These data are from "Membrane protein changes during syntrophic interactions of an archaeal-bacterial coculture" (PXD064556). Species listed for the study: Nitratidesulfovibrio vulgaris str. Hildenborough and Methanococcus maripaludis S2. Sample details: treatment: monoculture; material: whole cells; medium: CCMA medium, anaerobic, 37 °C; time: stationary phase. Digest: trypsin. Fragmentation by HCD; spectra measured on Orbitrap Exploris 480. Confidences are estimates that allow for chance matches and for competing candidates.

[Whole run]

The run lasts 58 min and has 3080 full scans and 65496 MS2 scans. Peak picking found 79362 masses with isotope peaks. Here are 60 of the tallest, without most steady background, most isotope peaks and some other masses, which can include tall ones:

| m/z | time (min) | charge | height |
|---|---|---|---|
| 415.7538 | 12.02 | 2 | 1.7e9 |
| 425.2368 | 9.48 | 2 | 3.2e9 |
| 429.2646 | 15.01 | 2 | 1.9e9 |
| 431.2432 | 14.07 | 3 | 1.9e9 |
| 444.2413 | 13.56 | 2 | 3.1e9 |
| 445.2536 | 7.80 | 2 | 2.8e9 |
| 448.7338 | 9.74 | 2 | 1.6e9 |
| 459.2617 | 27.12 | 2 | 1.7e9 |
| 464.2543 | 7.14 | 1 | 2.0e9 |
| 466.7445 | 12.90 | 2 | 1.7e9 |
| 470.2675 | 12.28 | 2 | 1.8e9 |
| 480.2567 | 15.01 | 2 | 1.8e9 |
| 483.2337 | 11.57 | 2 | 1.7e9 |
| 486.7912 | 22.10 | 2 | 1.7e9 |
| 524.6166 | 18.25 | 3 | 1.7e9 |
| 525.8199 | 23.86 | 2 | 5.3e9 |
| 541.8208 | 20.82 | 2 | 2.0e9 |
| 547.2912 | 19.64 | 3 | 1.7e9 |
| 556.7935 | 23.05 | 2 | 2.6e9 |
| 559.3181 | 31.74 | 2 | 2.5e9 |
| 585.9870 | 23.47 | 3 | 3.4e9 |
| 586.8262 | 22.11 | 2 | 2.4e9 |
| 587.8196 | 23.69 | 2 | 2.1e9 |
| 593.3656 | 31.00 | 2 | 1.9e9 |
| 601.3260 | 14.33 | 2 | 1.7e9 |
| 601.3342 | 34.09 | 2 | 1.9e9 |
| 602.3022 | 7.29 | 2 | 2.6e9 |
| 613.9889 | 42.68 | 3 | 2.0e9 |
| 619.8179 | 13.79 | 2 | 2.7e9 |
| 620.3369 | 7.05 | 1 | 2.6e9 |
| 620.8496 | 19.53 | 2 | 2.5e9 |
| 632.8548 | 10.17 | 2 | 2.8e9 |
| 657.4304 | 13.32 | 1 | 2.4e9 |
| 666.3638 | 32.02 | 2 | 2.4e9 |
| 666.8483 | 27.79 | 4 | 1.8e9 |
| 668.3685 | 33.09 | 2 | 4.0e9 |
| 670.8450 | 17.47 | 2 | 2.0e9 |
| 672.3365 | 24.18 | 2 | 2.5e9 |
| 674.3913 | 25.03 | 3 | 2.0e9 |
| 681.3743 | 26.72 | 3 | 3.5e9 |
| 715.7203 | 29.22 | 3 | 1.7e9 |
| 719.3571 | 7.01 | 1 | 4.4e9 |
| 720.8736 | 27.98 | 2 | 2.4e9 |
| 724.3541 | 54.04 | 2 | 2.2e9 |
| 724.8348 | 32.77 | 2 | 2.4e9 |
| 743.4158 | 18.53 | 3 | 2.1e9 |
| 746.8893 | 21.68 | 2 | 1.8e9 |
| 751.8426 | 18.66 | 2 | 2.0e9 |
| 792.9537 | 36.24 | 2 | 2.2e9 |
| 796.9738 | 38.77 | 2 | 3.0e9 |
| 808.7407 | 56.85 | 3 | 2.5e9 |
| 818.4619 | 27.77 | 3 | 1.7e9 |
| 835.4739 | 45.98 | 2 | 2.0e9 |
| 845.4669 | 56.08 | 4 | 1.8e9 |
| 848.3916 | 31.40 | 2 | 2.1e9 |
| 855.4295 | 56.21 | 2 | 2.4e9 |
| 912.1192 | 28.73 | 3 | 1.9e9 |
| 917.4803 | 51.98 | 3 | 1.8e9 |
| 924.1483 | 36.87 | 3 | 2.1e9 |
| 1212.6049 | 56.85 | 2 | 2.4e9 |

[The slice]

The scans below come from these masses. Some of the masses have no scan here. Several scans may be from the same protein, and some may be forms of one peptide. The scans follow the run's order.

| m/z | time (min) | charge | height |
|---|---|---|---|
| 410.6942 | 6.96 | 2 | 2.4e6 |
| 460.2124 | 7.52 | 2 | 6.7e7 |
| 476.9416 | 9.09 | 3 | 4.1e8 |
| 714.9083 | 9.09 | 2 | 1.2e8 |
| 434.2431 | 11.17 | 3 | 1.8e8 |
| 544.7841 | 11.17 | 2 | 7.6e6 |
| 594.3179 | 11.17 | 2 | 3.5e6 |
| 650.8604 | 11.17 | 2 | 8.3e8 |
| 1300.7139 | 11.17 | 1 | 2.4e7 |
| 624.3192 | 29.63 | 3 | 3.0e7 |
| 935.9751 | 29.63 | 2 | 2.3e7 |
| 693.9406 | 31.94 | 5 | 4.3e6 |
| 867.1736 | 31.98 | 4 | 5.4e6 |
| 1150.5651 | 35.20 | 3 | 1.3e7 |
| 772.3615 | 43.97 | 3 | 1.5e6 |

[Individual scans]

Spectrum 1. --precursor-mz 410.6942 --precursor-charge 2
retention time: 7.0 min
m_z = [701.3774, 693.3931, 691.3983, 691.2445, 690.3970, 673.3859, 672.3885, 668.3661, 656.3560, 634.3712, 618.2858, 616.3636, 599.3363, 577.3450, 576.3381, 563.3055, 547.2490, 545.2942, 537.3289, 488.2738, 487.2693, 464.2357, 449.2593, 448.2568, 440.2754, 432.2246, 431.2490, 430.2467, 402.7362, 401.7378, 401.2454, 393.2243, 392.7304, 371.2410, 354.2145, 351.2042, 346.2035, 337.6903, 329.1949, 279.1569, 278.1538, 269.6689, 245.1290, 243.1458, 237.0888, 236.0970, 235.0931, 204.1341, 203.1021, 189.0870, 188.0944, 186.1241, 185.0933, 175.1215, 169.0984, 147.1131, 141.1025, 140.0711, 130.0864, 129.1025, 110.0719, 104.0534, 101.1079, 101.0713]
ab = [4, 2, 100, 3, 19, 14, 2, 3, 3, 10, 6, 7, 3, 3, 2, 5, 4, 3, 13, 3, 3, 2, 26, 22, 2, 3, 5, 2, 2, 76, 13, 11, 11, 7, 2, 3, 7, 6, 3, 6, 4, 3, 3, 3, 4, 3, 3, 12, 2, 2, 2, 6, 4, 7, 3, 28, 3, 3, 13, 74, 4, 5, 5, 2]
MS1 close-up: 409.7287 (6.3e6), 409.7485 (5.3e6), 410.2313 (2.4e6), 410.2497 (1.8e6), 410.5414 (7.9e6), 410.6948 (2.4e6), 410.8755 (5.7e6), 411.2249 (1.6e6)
Leading candidate: TTADGEAR
Posterior probability: 65%
Matched peaks: {"y1": 175.1215, "y6": 618.2858, "b2-H2O": 185.0933, "y5": 547.2490, "y4": 432.2246, "b2": 203.1021}
Likely also present: KGGKPFGK [z=2] - y1 147.1131, b2 186.1241, y2 204.1341, b3 243.1458, y3 351.2042, b4 371.2410, y4 448.2568, b7 672.3885, y7 690.3970

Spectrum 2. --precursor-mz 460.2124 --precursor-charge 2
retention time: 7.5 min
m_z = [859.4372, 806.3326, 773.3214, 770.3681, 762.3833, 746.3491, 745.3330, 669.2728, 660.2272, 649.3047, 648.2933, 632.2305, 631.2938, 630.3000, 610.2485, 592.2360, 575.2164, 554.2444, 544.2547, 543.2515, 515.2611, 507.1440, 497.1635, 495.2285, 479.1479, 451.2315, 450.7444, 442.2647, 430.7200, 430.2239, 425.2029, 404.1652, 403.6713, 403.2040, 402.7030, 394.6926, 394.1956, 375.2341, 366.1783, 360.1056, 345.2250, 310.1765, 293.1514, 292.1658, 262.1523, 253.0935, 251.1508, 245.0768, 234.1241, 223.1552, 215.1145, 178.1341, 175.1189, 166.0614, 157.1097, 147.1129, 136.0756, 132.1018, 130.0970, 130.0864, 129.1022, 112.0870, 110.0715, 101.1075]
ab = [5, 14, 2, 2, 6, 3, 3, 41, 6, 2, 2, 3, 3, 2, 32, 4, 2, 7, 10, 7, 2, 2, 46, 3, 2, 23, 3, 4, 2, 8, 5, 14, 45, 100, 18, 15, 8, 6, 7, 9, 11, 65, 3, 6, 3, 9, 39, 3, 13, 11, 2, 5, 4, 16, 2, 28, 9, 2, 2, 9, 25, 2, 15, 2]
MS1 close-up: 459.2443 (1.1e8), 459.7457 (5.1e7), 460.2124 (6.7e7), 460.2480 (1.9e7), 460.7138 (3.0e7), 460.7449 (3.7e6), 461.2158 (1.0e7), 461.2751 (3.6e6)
Leading candidate: LHDEDYK
Posterior probability: 50%
Runners-up: IHDEDYK (50%)
I/L variants: identical fragment masses.
Matched peaks (best match): {"y2": 310.1765, "int(HDED)": 497.1635, "y6^2": 403.6713, "y5": 669.2728, "b2": 251.1508, "b5": 610.2485, "y1": 147.1129, "y1-H2O": 129.1022, "H immonium": 110.0715, "y6": 806.3326, "a2": 223.1552, "Y immonium": 136.0756, "int(DED)": 360.1056, "y1-NH3": 130.0864, "int(HD)": 253.0935, "b3": 366.1783, "y4": 554.2444, "y2-H2O": 292.1658, "y3": 425.2029, "b5-H2O": 592.2360, "y2-NH3": 293.1514, "int(DE)": 245.0768, "K immonium": 101.1075}

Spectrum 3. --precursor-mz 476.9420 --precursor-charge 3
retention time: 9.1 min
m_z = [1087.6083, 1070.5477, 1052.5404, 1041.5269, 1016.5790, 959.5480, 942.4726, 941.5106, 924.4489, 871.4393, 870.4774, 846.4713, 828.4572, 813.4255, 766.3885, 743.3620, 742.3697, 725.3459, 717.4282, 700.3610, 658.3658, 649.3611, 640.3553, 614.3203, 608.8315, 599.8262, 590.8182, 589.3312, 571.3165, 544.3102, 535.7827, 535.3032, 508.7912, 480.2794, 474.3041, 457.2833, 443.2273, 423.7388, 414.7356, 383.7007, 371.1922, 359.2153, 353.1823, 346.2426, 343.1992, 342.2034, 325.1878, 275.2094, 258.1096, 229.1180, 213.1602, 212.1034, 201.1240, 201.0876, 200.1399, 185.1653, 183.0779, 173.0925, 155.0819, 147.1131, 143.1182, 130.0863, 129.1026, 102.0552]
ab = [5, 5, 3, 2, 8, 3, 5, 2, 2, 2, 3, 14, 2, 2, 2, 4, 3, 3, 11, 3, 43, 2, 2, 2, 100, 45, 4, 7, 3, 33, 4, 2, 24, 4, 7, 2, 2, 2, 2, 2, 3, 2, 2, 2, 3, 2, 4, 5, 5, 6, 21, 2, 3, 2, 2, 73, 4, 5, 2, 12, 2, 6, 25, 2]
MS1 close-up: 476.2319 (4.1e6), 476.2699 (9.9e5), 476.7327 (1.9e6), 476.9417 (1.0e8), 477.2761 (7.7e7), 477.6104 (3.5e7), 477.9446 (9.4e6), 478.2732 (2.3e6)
Leading candidate: LVEAGLEKDQAKK
Posterior probability: 99%
Matched peaks: {"y11^2": 608.8315, "a2": 185.1653, "y11-H2O^2": 599.8262, "y12^2": 658.3658, "y10^2": 544.3102, "y1-H2O": 129.1026, "y9^2": 508.7912, "b2": 213.1602, "y7": 846.4713, "y1": 147.1131, "y6": 717.4282, "y9": 1016.5790, "y4": 474.3041, "y5": 589.3312, "int(VE)": 229.1180, "y1-NH3": 130.0863, "y2": 275.2094, "int(EA-CO)": 173.0925, "int(EAG)": 258.1096, "y10": 1087.6083, "y8^2": 480.2794, "int(EA-H2O)": 183.0779, "y5-H2O": 571.3165, "int(VE-CO)": 201.1240, "y8": 959.5480, "int(EAGL)": 371.1922, "b3": 342.2034, "y7^2": 423.7388, "y10-H2O^2": 535.3032, "int(KDQA)": 443.2273, "y7-H2O": 828.4572, "y12-H2O^2": 649.3611, "y6^2": 359.2153, "int(EA)": 201.0876, "int(AK)": 200.1399, "y3": 346.2426, "y7-H2O^2": 414.7356, "E immonium": 102.0552}

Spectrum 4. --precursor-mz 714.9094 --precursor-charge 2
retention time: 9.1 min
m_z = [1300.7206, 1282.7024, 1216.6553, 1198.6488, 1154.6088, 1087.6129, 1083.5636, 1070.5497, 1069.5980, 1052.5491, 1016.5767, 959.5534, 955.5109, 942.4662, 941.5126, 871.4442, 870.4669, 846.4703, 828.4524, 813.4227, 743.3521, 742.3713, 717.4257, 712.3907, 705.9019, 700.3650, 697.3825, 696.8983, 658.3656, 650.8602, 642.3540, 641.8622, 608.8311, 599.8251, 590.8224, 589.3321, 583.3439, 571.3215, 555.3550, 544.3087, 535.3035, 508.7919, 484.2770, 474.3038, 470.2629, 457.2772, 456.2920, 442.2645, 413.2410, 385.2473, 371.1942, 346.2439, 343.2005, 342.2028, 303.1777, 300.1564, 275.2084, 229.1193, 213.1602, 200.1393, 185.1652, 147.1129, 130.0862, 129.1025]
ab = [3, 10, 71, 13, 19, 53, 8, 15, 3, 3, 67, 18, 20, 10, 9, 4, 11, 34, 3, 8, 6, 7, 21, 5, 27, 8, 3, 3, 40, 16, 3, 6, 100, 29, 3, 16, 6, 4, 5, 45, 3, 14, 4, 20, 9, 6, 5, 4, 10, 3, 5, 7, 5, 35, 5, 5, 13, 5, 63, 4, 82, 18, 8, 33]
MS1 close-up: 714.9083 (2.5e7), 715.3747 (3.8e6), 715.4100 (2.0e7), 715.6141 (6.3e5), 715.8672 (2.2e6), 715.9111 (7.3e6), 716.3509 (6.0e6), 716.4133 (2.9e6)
The same neutral mass as scan 3, at another charge and at about the same time. Recurring here: scan 3's y7, y8, y9, y9^2, y10, y10^2, y11^2 and y12^2.
Leading candidate: LVEAGLEKDQAKK
Posterior probability: 99%
Matched peaks: {"y11^2": 608.8311, "a2": 185.1652, "y11": 1216.6553, "y9": 1016.5767, "b2": 213.1602, "y10": 1087.6129, "y10^2": 544.3087, "y12^2": 658.3656, "b3": 342.2028, "y7": 846.4703, "y1-H2O": 129.1025, "y11-H2O^2": 599.8251, "precursor-H2O^2": 705.9019, "y6": 717.4257, "y4": 474.3038, "b9": 955.5109, "b11": 1154.6088, "y1": 147.1129, "y8": 959.5534, "y5": 589.3321, "y9^2": 508.7919, "y11-H2O": 1198.6488, "y2": 275.2084, "b12": 1282.7024, "b4": 413.2410, "b5": 470.2629, "b10": 1083.5636, "y1-NH3": 130.0862, "y3": 346.2439, "b6": 583.3439, "y4-NH3": 457.2772, "int(VE)": 229.1193, "a6": 555.3550, "y4-H2O": 456.2920, "int(EAGL)": 371.1942, "int(VEA)": 300.1564, "b7": 712.3907, "y5-H2O": 571.3215, "a5": 442.2645, "int(AK)": 200.1393, "y10-H2O": 1069.5980, "y7-H2O": 828.4524, "y10-H2O^2": 535.3035, "a4": 385.2473}

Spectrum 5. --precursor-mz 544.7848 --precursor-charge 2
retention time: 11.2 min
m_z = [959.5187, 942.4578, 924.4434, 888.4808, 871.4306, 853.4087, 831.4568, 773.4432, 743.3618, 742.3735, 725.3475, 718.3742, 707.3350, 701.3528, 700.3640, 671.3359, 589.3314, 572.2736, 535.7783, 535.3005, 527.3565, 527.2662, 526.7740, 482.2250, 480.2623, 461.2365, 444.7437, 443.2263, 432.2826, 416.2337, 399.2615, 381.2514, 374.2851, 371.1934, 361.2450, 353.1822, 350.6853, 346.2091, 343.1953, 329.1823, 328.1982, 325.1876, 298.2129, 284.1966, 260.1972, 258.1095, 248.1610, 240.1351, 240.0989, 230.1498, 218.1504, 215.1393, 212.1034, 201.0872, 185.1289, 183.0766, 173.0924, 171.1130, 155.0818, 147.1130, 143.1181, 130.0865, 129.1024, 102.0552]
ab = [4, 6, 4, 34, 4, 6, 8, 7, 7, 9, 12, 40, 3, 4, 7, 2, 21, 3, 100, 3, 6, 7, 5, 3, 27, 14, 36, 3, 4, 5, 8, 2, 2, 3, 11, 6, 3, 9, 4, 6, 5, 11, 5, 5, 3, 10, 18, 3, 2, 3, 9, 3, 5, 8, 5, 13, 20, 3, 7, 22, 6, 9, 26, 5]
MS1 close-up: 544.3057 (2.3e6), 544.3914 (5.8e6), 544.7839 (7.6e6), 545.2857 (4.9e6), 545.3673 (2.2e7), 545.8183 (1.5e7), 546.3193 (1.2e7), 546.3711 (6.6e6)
Leading candidate: EAGLEKDQAK
Posterior probability: 99%
Matched peaks: {"precursor-H2O^2": 535.7783, "y6": 718.3742, "y8^2": 444.7437, "y8": 888.4808, "y9^2": 480.2623, "y1-H2O": 129.1024, "y1": 147.1130, "y5": 589.3314, "a2": 173.0924, "y4": 461.2365, "b2-H2O": 183.0766, "b7-H2O": 725.3475, "b3": 258.1095, "y1-NH3": 130.0865, "y3": 346.2091, "y2": 218.1504, "b2": 201.0872, "y7": 831.4568, "y6-H2O": 700.3640, "b7": 743.3618, "y3-NH3": 329.1823, "b9": 942.4578, "int(GL-CO)": 143.1181, "b8-H2O": 853.4087, "b4-H2O": 353.1822, "y7^2": 416.2337, "a1": 102.0552, "y3-H2O": 328.1982, "b9-H2O": 924.4434, "y6-NH3": 701.3528, "y9": 959.5187, "int(GL)": 171.1130, "y4-H2O": 443.2263, "b4": 371.1934, "b5-H2O": 482.2250, "y6-H2O^2": 350.6853, "b3-H2O": 240.0989}

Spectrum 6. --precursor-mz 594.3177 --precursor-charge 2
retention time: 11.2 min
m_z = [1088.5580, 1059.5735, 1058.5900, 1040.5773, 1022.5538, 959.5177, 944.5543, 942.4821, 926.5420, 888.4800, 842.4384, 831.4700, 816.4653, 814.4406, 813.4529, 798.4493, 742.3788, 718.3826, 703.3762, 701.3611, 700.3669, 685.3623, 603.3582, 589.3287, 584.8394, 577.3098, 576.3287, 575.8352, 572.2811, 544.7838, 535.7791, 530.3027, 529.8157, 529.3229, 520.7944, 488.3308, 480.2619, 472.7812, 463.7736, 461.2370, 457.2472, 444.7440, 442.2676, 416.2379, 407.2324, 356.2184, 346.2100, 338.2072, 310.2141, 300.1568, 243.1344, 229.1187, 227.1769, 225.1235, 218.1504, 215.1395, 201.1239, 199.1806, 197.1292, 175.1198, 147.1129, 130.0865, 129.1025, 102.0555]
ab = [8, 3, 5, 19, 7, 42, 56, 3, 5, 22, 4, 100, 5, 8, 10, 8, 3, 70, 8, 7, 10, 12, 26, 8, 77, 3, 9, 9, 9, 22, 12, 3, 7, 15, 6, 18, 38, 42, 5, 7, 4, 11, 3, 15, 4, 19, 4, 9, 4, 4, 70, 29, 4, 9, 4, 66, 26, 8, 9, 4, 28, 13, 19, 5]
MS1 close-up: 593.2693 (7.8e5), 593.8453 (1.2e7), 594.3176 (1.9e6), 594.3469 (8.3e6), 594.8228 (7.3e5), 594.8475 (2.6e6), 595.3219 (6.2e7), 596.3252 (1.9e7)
Against scan 5, this peptide measures about 99.07 Da heavier. The two peak together, so the shorter may have broken off the longer in the ion source. Recurring here: scan 5's y3, y4, y5, y7^2, y8, y8^2, y9 and y9^2. Moved by the same mass: scan 5's b2 to 300.1568 (b3 here).
Leading candidate: VEAGLEKDQAK
Posterior probability: 99%
Matched peaks: {"int(LE)": 243.1344, "int(LE-CO)": 215.1395, "y9": 959.5177, "y9^2": 480.2619, "b2": 229.1187, "y1": 147.1129, "a2": 201.1239, "y10^2": 544.7838, "y8": 888.4800, "y1-H2O": 129.1025, "y7^2": 416.2379, "y1-NH3": 130.0865, "y10-H2O^2": 535.7791, "y8^2": 444.7440, "y7-H2O": 813.4529, "y6-H2O": 700.3669, "int(LE-H2O)": 225.1235, "y10": 1088.5580, "y5": 589.3287, "y4": 461.2370, "E immonium": 102.0555, "b3": 300.1568, "y3": 346.2100, "y7-H2O^2": 407.2324, "y2": 218.1504, "y9-NH3": 942.4821}

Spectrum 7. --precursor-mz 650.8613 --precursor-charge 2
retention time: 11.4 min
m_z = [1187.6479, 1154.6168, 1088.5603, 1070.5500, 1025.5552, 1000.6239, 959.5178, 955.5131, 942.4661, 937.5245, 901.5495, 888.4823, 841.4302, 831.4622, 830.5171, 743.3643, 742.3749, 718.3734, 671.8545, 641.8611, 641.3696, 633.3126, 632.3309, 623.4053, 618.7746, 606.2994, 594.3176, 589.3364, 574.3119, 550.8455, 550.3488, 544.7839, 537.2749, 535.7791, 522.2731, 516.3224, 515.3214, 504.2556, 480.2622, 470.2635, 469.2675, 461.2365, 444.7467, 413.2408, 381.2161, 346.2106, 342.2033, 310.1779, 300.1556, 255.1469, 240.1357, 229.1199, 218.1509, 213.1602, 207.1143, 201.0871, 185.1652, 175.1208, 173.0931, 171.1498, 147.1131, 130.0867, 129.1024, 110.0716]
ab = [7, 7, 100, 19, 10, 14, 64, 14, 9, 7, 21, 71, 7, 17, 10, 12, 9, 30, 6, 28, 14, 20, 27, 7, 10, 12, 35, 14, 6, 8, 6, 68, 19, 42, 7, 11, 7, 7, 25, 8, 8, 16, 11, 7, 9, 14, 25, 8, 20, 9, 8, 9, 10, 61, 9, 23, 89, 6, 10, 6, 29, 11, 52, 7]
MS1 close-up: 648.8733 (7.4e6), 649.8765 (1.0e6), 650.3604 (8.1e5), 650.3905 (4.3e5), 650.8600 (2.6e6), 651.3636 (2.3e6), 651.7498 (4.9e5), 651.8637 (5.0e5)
Compared with scan 6, the neutral mass is about 113.09 Da heavier. The two peak together, so the shorter may have broken off the longer in the ion source. The peaks in common include that scan's y4, y5, y8, y8^2, y9, y9^2, y10 and y10^2. Shifted by that mass: that scan's b2 to 342.2033 (b3 here), b3 to 413.2408 (b4 here).
Leading candidate: LVEAGLEKDQAK
Posterior probability: 99%
Matched peaks: {"y10": 1088.5603, "a2": 185.1652, "y8": 888.4823, "y10^2": 544.7839, "y9": 959.5178, "b2": 213.1602, "y1-H2O": 129.1024, "y10-H2O^2": 535.7791, "y11^2": 594.3176, "y6": 718.3734, "y1": 147.1131, "precursor-H2O^2": 641.8611, "y9^2": 480.2622, "b3": 342.2033, "int(EA)": 201.0871, "int(VEA)": 300.1556, "y10-H2O": 1070.5500, "y7": 831.4622, "y4": 461.2365, "y3": 346.2106, "y5": 589.3364, "b9": 955.5131, "y8^2": 444.7467, "y1-NH3": 130.0867, "int(EA-CO)": 173.0931, "y2": 218.1509, "int(VE)": 229.1199, "b5": 470.2635, "b11": 1154.6168, "b4": 413.2408}

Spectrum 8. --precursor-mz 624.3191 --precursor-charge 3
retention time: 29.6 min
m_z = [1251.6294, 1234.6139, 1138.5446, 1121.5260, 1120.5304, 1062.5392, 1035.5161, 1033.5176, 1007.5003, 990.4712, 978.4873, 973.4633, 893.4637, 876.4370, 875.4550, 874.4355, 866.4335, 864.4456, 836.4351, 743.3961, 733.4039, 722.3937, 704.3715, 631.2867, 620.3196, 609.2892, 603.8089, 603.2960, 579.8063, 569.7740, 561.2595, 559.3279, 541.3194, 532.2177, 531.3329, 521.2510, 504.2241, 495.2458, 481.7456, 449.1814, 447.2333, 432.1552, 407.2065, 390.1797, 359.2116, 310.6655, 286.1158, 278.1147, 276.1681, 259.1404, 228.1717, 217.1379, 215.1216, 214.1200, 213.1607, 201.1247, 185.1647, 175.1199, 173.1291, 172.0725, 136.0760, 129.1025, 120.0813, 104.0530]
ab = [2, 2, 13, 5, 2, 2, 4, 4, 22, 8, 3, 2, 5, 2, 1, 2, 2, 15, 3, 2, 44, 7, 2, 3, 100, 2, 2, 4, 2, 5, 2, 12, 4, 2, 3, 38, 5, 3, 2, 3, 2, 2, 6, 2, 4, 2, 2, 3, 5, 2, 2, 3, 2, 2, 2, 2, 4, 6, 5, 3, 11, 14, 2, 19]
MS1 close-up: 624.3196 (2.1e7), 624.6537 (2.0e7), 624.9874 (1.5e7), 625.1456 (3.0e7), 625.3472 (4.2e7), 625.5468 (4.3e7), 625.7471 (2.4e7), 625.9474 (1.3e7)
Leading candidate: KVMSIYNGNMIVNMTR
Posterior probability: 99%
Matched peaks: {"y5": 620.3196, "y6": 733.4039, "y4": 521.2510, "b9": 1007.5003, "M immonium": 104.0530, "y7": 864.4456, "b10": 1138.5446, "b5": 559.3279, "Y immonium": 136.0760, "b9-NH3": 990.4712, "b6": 722.3937, "y3": 407.2065, "y1": 175.1199, "y4-NH3": 504.2241, "b8": 893.4637, "b10^2": 569.7740, "b10-NH3": 1121.5260, "int(SI-CO)": 173.1291, "y2": 276.1681, "int(IV-CO)": 185.1647, "b5-H2O": 541.3194, "y5-NH3": 603.2960, "b3": 359.2116, "y9": 1035.5161, "int(YN)": 278.1147, "a5": 531.3329, "b9-H2O^2": 495.2458, "y8": 978.4873, "b7": 836.4351, "int(YNGN)": 449.1814, "int(NG)": 172.0725, "b11": 1251.6294, "b8^2": 447.2333, "b8-NH3": 876.4370, "int(NGN)": 286.1158, "y2-NH3": 259.1404, "b2": 228.1717, "int(IV)": 213.1607, "int(SI)": 201.1247, "b10-NH3^2": 561.2595, "y5^2": 310.6655, "b10-H2O": 1120.5304, "int(VN)": 214.1200, "y3-NH3": 390.1797, "b8-H2O": 875.4550}

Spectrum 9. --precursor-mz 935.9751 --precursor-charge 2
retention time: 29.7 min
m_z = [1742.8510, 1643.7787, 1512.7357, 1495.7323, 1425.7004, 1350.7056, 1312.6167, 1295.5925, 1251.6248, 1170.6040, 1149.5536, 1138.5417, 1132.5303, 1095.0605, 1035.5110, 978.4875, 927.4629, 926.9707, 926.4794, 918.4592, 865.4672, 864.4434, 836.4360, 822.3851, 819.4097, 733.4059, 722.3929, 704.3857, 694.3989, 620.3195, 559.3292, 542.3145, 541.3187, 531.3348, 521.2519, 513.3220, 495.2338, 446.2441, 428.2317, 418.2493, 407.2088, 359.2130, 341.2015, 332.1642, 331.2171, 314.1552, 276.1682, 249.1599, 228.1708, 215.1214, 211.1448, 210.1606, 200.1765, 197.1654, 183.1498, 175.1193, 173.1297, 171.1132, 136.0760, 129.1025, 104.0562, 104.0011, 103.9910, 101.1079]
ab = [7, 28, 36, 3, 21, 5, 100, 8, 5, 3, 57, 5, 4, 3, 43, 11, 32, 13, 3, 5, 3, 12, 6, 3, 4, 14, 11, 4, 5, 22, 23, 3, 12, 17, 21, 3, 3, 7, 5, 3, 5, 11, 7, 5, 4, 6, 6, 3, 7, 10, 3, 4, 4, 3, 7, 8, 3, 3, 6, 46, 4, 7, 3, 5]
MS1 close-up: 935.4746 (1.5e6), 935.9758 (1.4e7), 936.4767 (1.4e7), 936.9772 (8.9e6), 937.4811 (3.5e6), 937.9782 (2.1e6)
Same neutral mass as scan 8, at another charge and at about the same time. The peaks in common include scan 8's y2, y3, y4, y5, y6, y7, y8 and y9.
Leading candidate: KVMSIYNGNMIVNMTR
Posterior probability: 99%
Matched peaks: {"y11": 1312.6167, "y10": 1149.5536, "y9": 1035.5110, "y13": 1512.7357, "precursor-NH3^2": 927.4629, "y14": 1643.7787, "b5": 559.3292, "y5": 620.3195, "y4": 521.2519, "y12": 1425.7004, "a5": 531.3348, "y6": 733.4059, "precursor-H2O^2": 926.9707, "b5-H2O": 541.3187, "y7": 864.4434, "y8": 978.4875, "b6": 722.3929, "b3": 359.2130, "y1": 175.1193, "y11-NH3": 1295.5925, "b3-H2O": 341.2015, "y15": 1742.8510, "b2": 228.1708, "b4": 446.2441, "y2": 276.1682, "int(MSI-H2O)": 314.1552, "b7": 836.4360, "Y immonium": 136.0760, "y3": 407.2088, "b11": 1251.6248, "int(MSI)": 332.1642, "a6": 694.3989, "b12": 1350.7056, "a1": 101.1079, "b10": 1138.5417, "b4-H2O": 428.2317, "y10-NH3": 1132.5303, "b6-H2O": 704.3857, "a2": 200.1765, "b2-H2O": 210.1606, "b7-NH3": 819.4097, "a3": 331.2171, "b2-NH3": 211.1448, "y14^2": 822.3851, "a4": 418.2493}

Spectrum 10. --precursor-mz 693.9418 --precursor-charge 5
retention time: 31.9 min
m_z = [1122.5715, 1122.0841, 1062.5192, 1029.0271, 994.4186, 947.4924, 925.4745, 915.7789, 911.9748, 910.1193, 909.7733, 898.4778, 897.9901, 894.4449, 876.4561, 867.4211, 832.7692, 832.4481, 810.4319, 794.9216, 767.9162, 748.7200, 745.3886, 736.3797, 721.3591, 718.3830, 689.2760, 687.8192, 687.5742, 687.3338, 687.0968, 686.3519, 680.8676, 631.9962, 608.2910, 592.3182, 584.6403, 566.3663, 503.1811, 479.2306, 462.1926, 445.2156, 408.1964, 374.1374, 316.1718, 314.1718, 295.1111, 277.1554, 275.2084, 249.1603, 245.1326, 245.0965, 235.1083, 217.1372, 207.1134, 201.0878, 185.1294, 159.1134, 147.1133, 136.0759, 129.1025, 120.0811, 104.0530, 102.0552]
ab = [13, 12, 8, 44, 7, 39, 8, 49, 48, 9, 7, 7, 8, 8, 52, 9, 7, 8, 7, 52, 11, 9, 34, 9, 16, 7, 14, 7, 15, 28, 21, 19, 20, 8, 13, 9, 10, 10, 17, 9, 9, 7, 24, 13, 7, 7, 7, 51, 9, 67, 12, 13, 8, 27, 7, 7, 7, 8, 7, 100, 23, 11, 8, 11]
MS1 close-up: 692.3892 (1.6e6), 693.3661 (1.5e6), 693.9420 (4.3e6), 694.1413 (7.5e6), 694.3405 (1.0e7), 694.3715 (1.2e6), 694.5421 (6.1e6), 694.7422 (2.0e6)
Leading candidate: LYMIAEPM(+15.99)EESVYAAYVEGKLHDEDYKKK
Posterior probability: 99%
Matched peaks: {"Y immonium": 136.0759, "a2": 249.1603, "y14^2": 876.4561, "y13^2": 794.9216, "b2": 277.1554, "y23^3": 915.7789, "y15^2": 911.9748, "y17^2": 1029.0271, "y16^2": 947.4924, "y12^2": 745.3886, "int(MI-CO)": 217.1372, "b3": 408.1964, "y1-H2O": 129.1025, "y11^2": 680.8676, "y17^3": 686.3519, "int(EPM(+15.99)E)": 503.1811, "b6": 721.3591, "int(PM(+15.99))": 245.0965, "int(EPM(+15.99))": 374.1374, "y19^2": 1122.0841, "int(MI)": 245.1326, "E immonium": 102.0552, "y14^3": 584.6403, "y4": 566.3663, "y12-H2O^2": 736.3797, "y2": 275.2084, "b5": 592.3182, "int(YMIA)": 479.2306, "int(YA)": 235.1083, "y7": 925.4745, "M immonium": 104.0530, "y8": 1062.5192, "y16^3": 631.9962, "int(IA)": 185.1294, "int(MIAE)": 445.2156, "int(YA-CO)": 207.1134, "y1": 147.1133, "y6": 810.4319, "int(AE)": 201.0878, "int(YM)": 295.1111, "int(IAE)": 314.1718, "int(MIA)": 316.1718}

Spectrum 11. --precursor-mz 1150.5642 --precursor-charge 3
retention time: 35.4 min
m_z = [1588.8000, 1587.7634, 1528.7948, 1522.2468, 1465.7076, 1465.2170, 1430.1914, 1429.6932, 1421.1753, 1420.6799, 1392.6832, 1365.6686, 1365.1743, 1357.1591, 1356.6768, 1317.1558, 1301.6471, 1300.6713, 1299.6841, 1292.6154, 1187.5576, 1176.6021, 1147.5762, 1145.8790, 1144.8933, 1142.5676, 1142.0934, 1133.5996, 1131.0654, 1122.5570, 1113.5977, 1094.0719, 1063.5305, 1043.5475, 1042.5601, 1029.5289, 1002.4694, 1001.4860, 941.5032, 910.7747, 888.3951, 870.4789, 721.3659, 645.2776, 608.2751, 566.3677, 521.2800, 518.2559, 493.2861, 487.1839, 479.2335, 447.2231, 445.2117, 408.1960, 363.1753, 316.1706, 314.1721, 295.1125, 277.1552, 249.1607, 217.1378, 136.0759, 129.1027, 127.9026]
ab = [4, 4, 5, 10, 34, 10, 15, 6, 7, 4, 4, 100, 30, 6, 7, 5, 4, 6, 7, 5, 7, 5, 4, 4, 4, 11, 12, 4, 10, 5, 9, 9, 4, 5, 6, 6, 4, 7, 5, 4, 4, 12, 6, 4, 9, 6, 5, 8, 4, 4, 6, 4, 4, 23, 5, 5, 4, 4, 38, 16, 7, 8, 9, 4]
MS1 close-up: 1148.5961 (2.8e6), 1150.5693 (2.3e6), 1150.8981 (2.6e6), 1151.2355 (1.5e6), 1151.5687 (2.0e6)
Against scan 10, the neutral mass is about 16.00 Da lighter. Shared peaks include scan 10's b2, b3, b6 and y4.
Leading candidate: LYMIAEPMEESVYAAYVEGKLHDEDYKKK
Posterior probability: 60%
Matched peaks: {"b2": 277.1552, "y25^2 iso1": 1465.7076, "y23^2": 1365.1743, "b3": 408.1960, "a2": 249.1607, "y24^2 iso1": 1430.1914, "y25^2": 1465.2170, "y1-H2O": 129.1027, "Y immonium": 136.0759, "y23-NH3^2": 1356.6768, "y24-NH3^2": 1421.1753, "int(YMIA)": 479.2335, "y24^2": 1429.6932, "y4": 566.3677, "b6": 721.3659, "int(MIA)": 316.1706, "b4": 521.2800, "precursor-NH3^3": 1144.8933, "int(IAE)": 314.1721, "int(MIAE)": 445.2117, "y24-H2O^2": 1420.6799, "a4": 493.2861}

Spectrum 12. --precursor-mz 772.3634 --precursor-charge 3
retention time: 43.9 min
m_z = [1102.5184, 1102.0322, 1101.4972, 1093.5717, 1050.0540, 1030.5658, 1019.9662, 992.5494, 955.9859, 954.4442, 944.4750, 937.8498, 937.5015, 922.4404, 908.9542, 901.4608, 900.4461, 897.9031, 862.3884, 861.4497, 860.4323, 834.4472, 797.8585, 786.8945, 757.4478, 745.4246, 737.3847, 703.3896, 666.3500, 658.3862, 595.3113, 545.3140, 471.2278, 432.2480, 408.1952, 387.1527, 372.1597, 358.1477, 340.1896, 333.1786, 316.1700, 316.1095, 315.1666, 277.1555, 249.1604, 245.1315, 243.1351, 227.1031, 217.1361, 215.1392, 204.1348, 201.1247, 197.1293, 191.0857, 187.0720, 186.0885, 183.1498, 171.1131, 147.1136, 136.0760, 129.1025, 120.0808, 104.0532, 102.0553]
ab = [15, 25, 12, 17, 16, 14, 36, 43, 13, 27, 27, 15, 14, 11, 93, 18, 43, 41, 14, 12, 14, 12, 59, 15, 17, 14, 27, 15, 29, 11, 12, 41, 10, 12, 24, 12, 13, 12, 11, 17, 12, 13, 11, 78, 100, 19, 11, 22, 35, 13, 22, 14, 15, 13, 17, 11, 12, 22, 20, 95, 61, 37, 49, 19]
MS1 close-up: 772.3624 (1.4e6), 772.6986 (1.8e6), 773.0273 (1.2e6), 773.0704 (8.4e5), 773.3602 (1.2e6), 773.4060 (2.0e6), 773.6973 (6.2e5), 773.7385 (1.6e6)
Against scan 10, this peptide measures about 1150.60 Da lighter. Recurring here: scan 10's b2, b3 and y1.
Leading candidate: LYMIAEPMEESVYAAYVEGK and a sodium ion in place of a proton (+21.982 Da), position not fixed by the fragments
Posterior probability: 90%
Matched peaks: {"a2": 249.1604, "Y immonium": 136.0760, "b2": 277.1555, "y1-H2O": 129.1025, "y14^2": 797.8585, "M immonium": 104.0532, "y8": 900.4461, "y16^2": 897.9031, "y18^2": 1019.9662, "int(MI-CO)": 217.1361, "y6": 666.3500, "y7": 737.3847, "y17^2": 954.4442, "b3": 408.1952, "int(EP)": 227.1031, "y2": 204.1348, "y1": 147.1136, "int(MI)": 245.1315, "E immonium": 102.0553, "int(EG)": 187.0720, "y3": 333.1786, "y15^2": 862.3884, "y5": 595.3113, "int(EPM)": 358.1477, "y4": 432.2480, "int(MIA)": 316.1700, "y19^2": 1101.4972, "y3-H2O": 315.1666}

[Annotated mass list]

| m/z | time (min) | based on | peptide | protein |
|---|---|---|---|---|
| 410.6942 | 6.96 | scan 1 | TTADGEAR (uncertain) | fusA, if the peptide is right |
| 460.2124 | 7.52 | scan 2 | LHDEDYK (I or L uncertain) | fusA |
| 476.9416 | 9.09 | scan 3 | LVEAGLEKDQAKK | fusA |
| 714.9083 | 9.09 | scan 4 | LVEAGLEKDQAKK | fusA |
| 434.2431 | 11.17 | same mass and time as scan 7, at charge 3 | LVEAGLEKDQAK | fusA |
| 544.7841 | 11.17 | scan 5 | EAGLEKDQAK | fusA |
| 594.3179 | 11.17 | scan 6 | VEAGLEKDQAK | fusA |
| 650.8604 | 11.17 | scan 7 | LVEAGLEKDQAK | fusA |
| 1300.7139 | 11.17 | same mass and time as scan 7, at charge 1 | LVEAGLEKDQAK | fusA |
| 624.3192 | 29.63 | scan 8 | KVMSIYNGNMIVNMTR | fusA |
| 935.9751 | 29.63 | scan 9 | KVMSIYNGNMIVNMTR | fusA |
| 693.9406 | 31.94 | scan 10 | LYMIAEPM(+15.99)EESVYAAYVEGKLHDEDYKKK | fusA |
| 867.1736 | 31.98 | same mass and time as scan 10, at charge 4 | LYMIAEPM(+15.99)EESVYAAYVEGKLHDEDYKKK | fusA |
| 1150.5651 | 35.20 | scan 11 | LYMIAEPMEESVYAAYVEGKLHDEDYKKK (uncertain) | fusA, if the peptide is right |
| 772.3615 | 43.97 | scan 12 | LYMIAEPMEESVYAAYVEGK and a sodium ion in place of a proton (+21.982 Da), position not fixed by the fragments | fusA |

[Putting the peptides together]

- Scans 2, 3, 4, 5, 6, 7, 8, 9, 10 and 12: 8 peptides of Elongation factor 2 (fusA, Q6LXI2). These scans cover residues 491-519 and 528-555 of its 727 residues. Scans 1 and 11 may belong here too.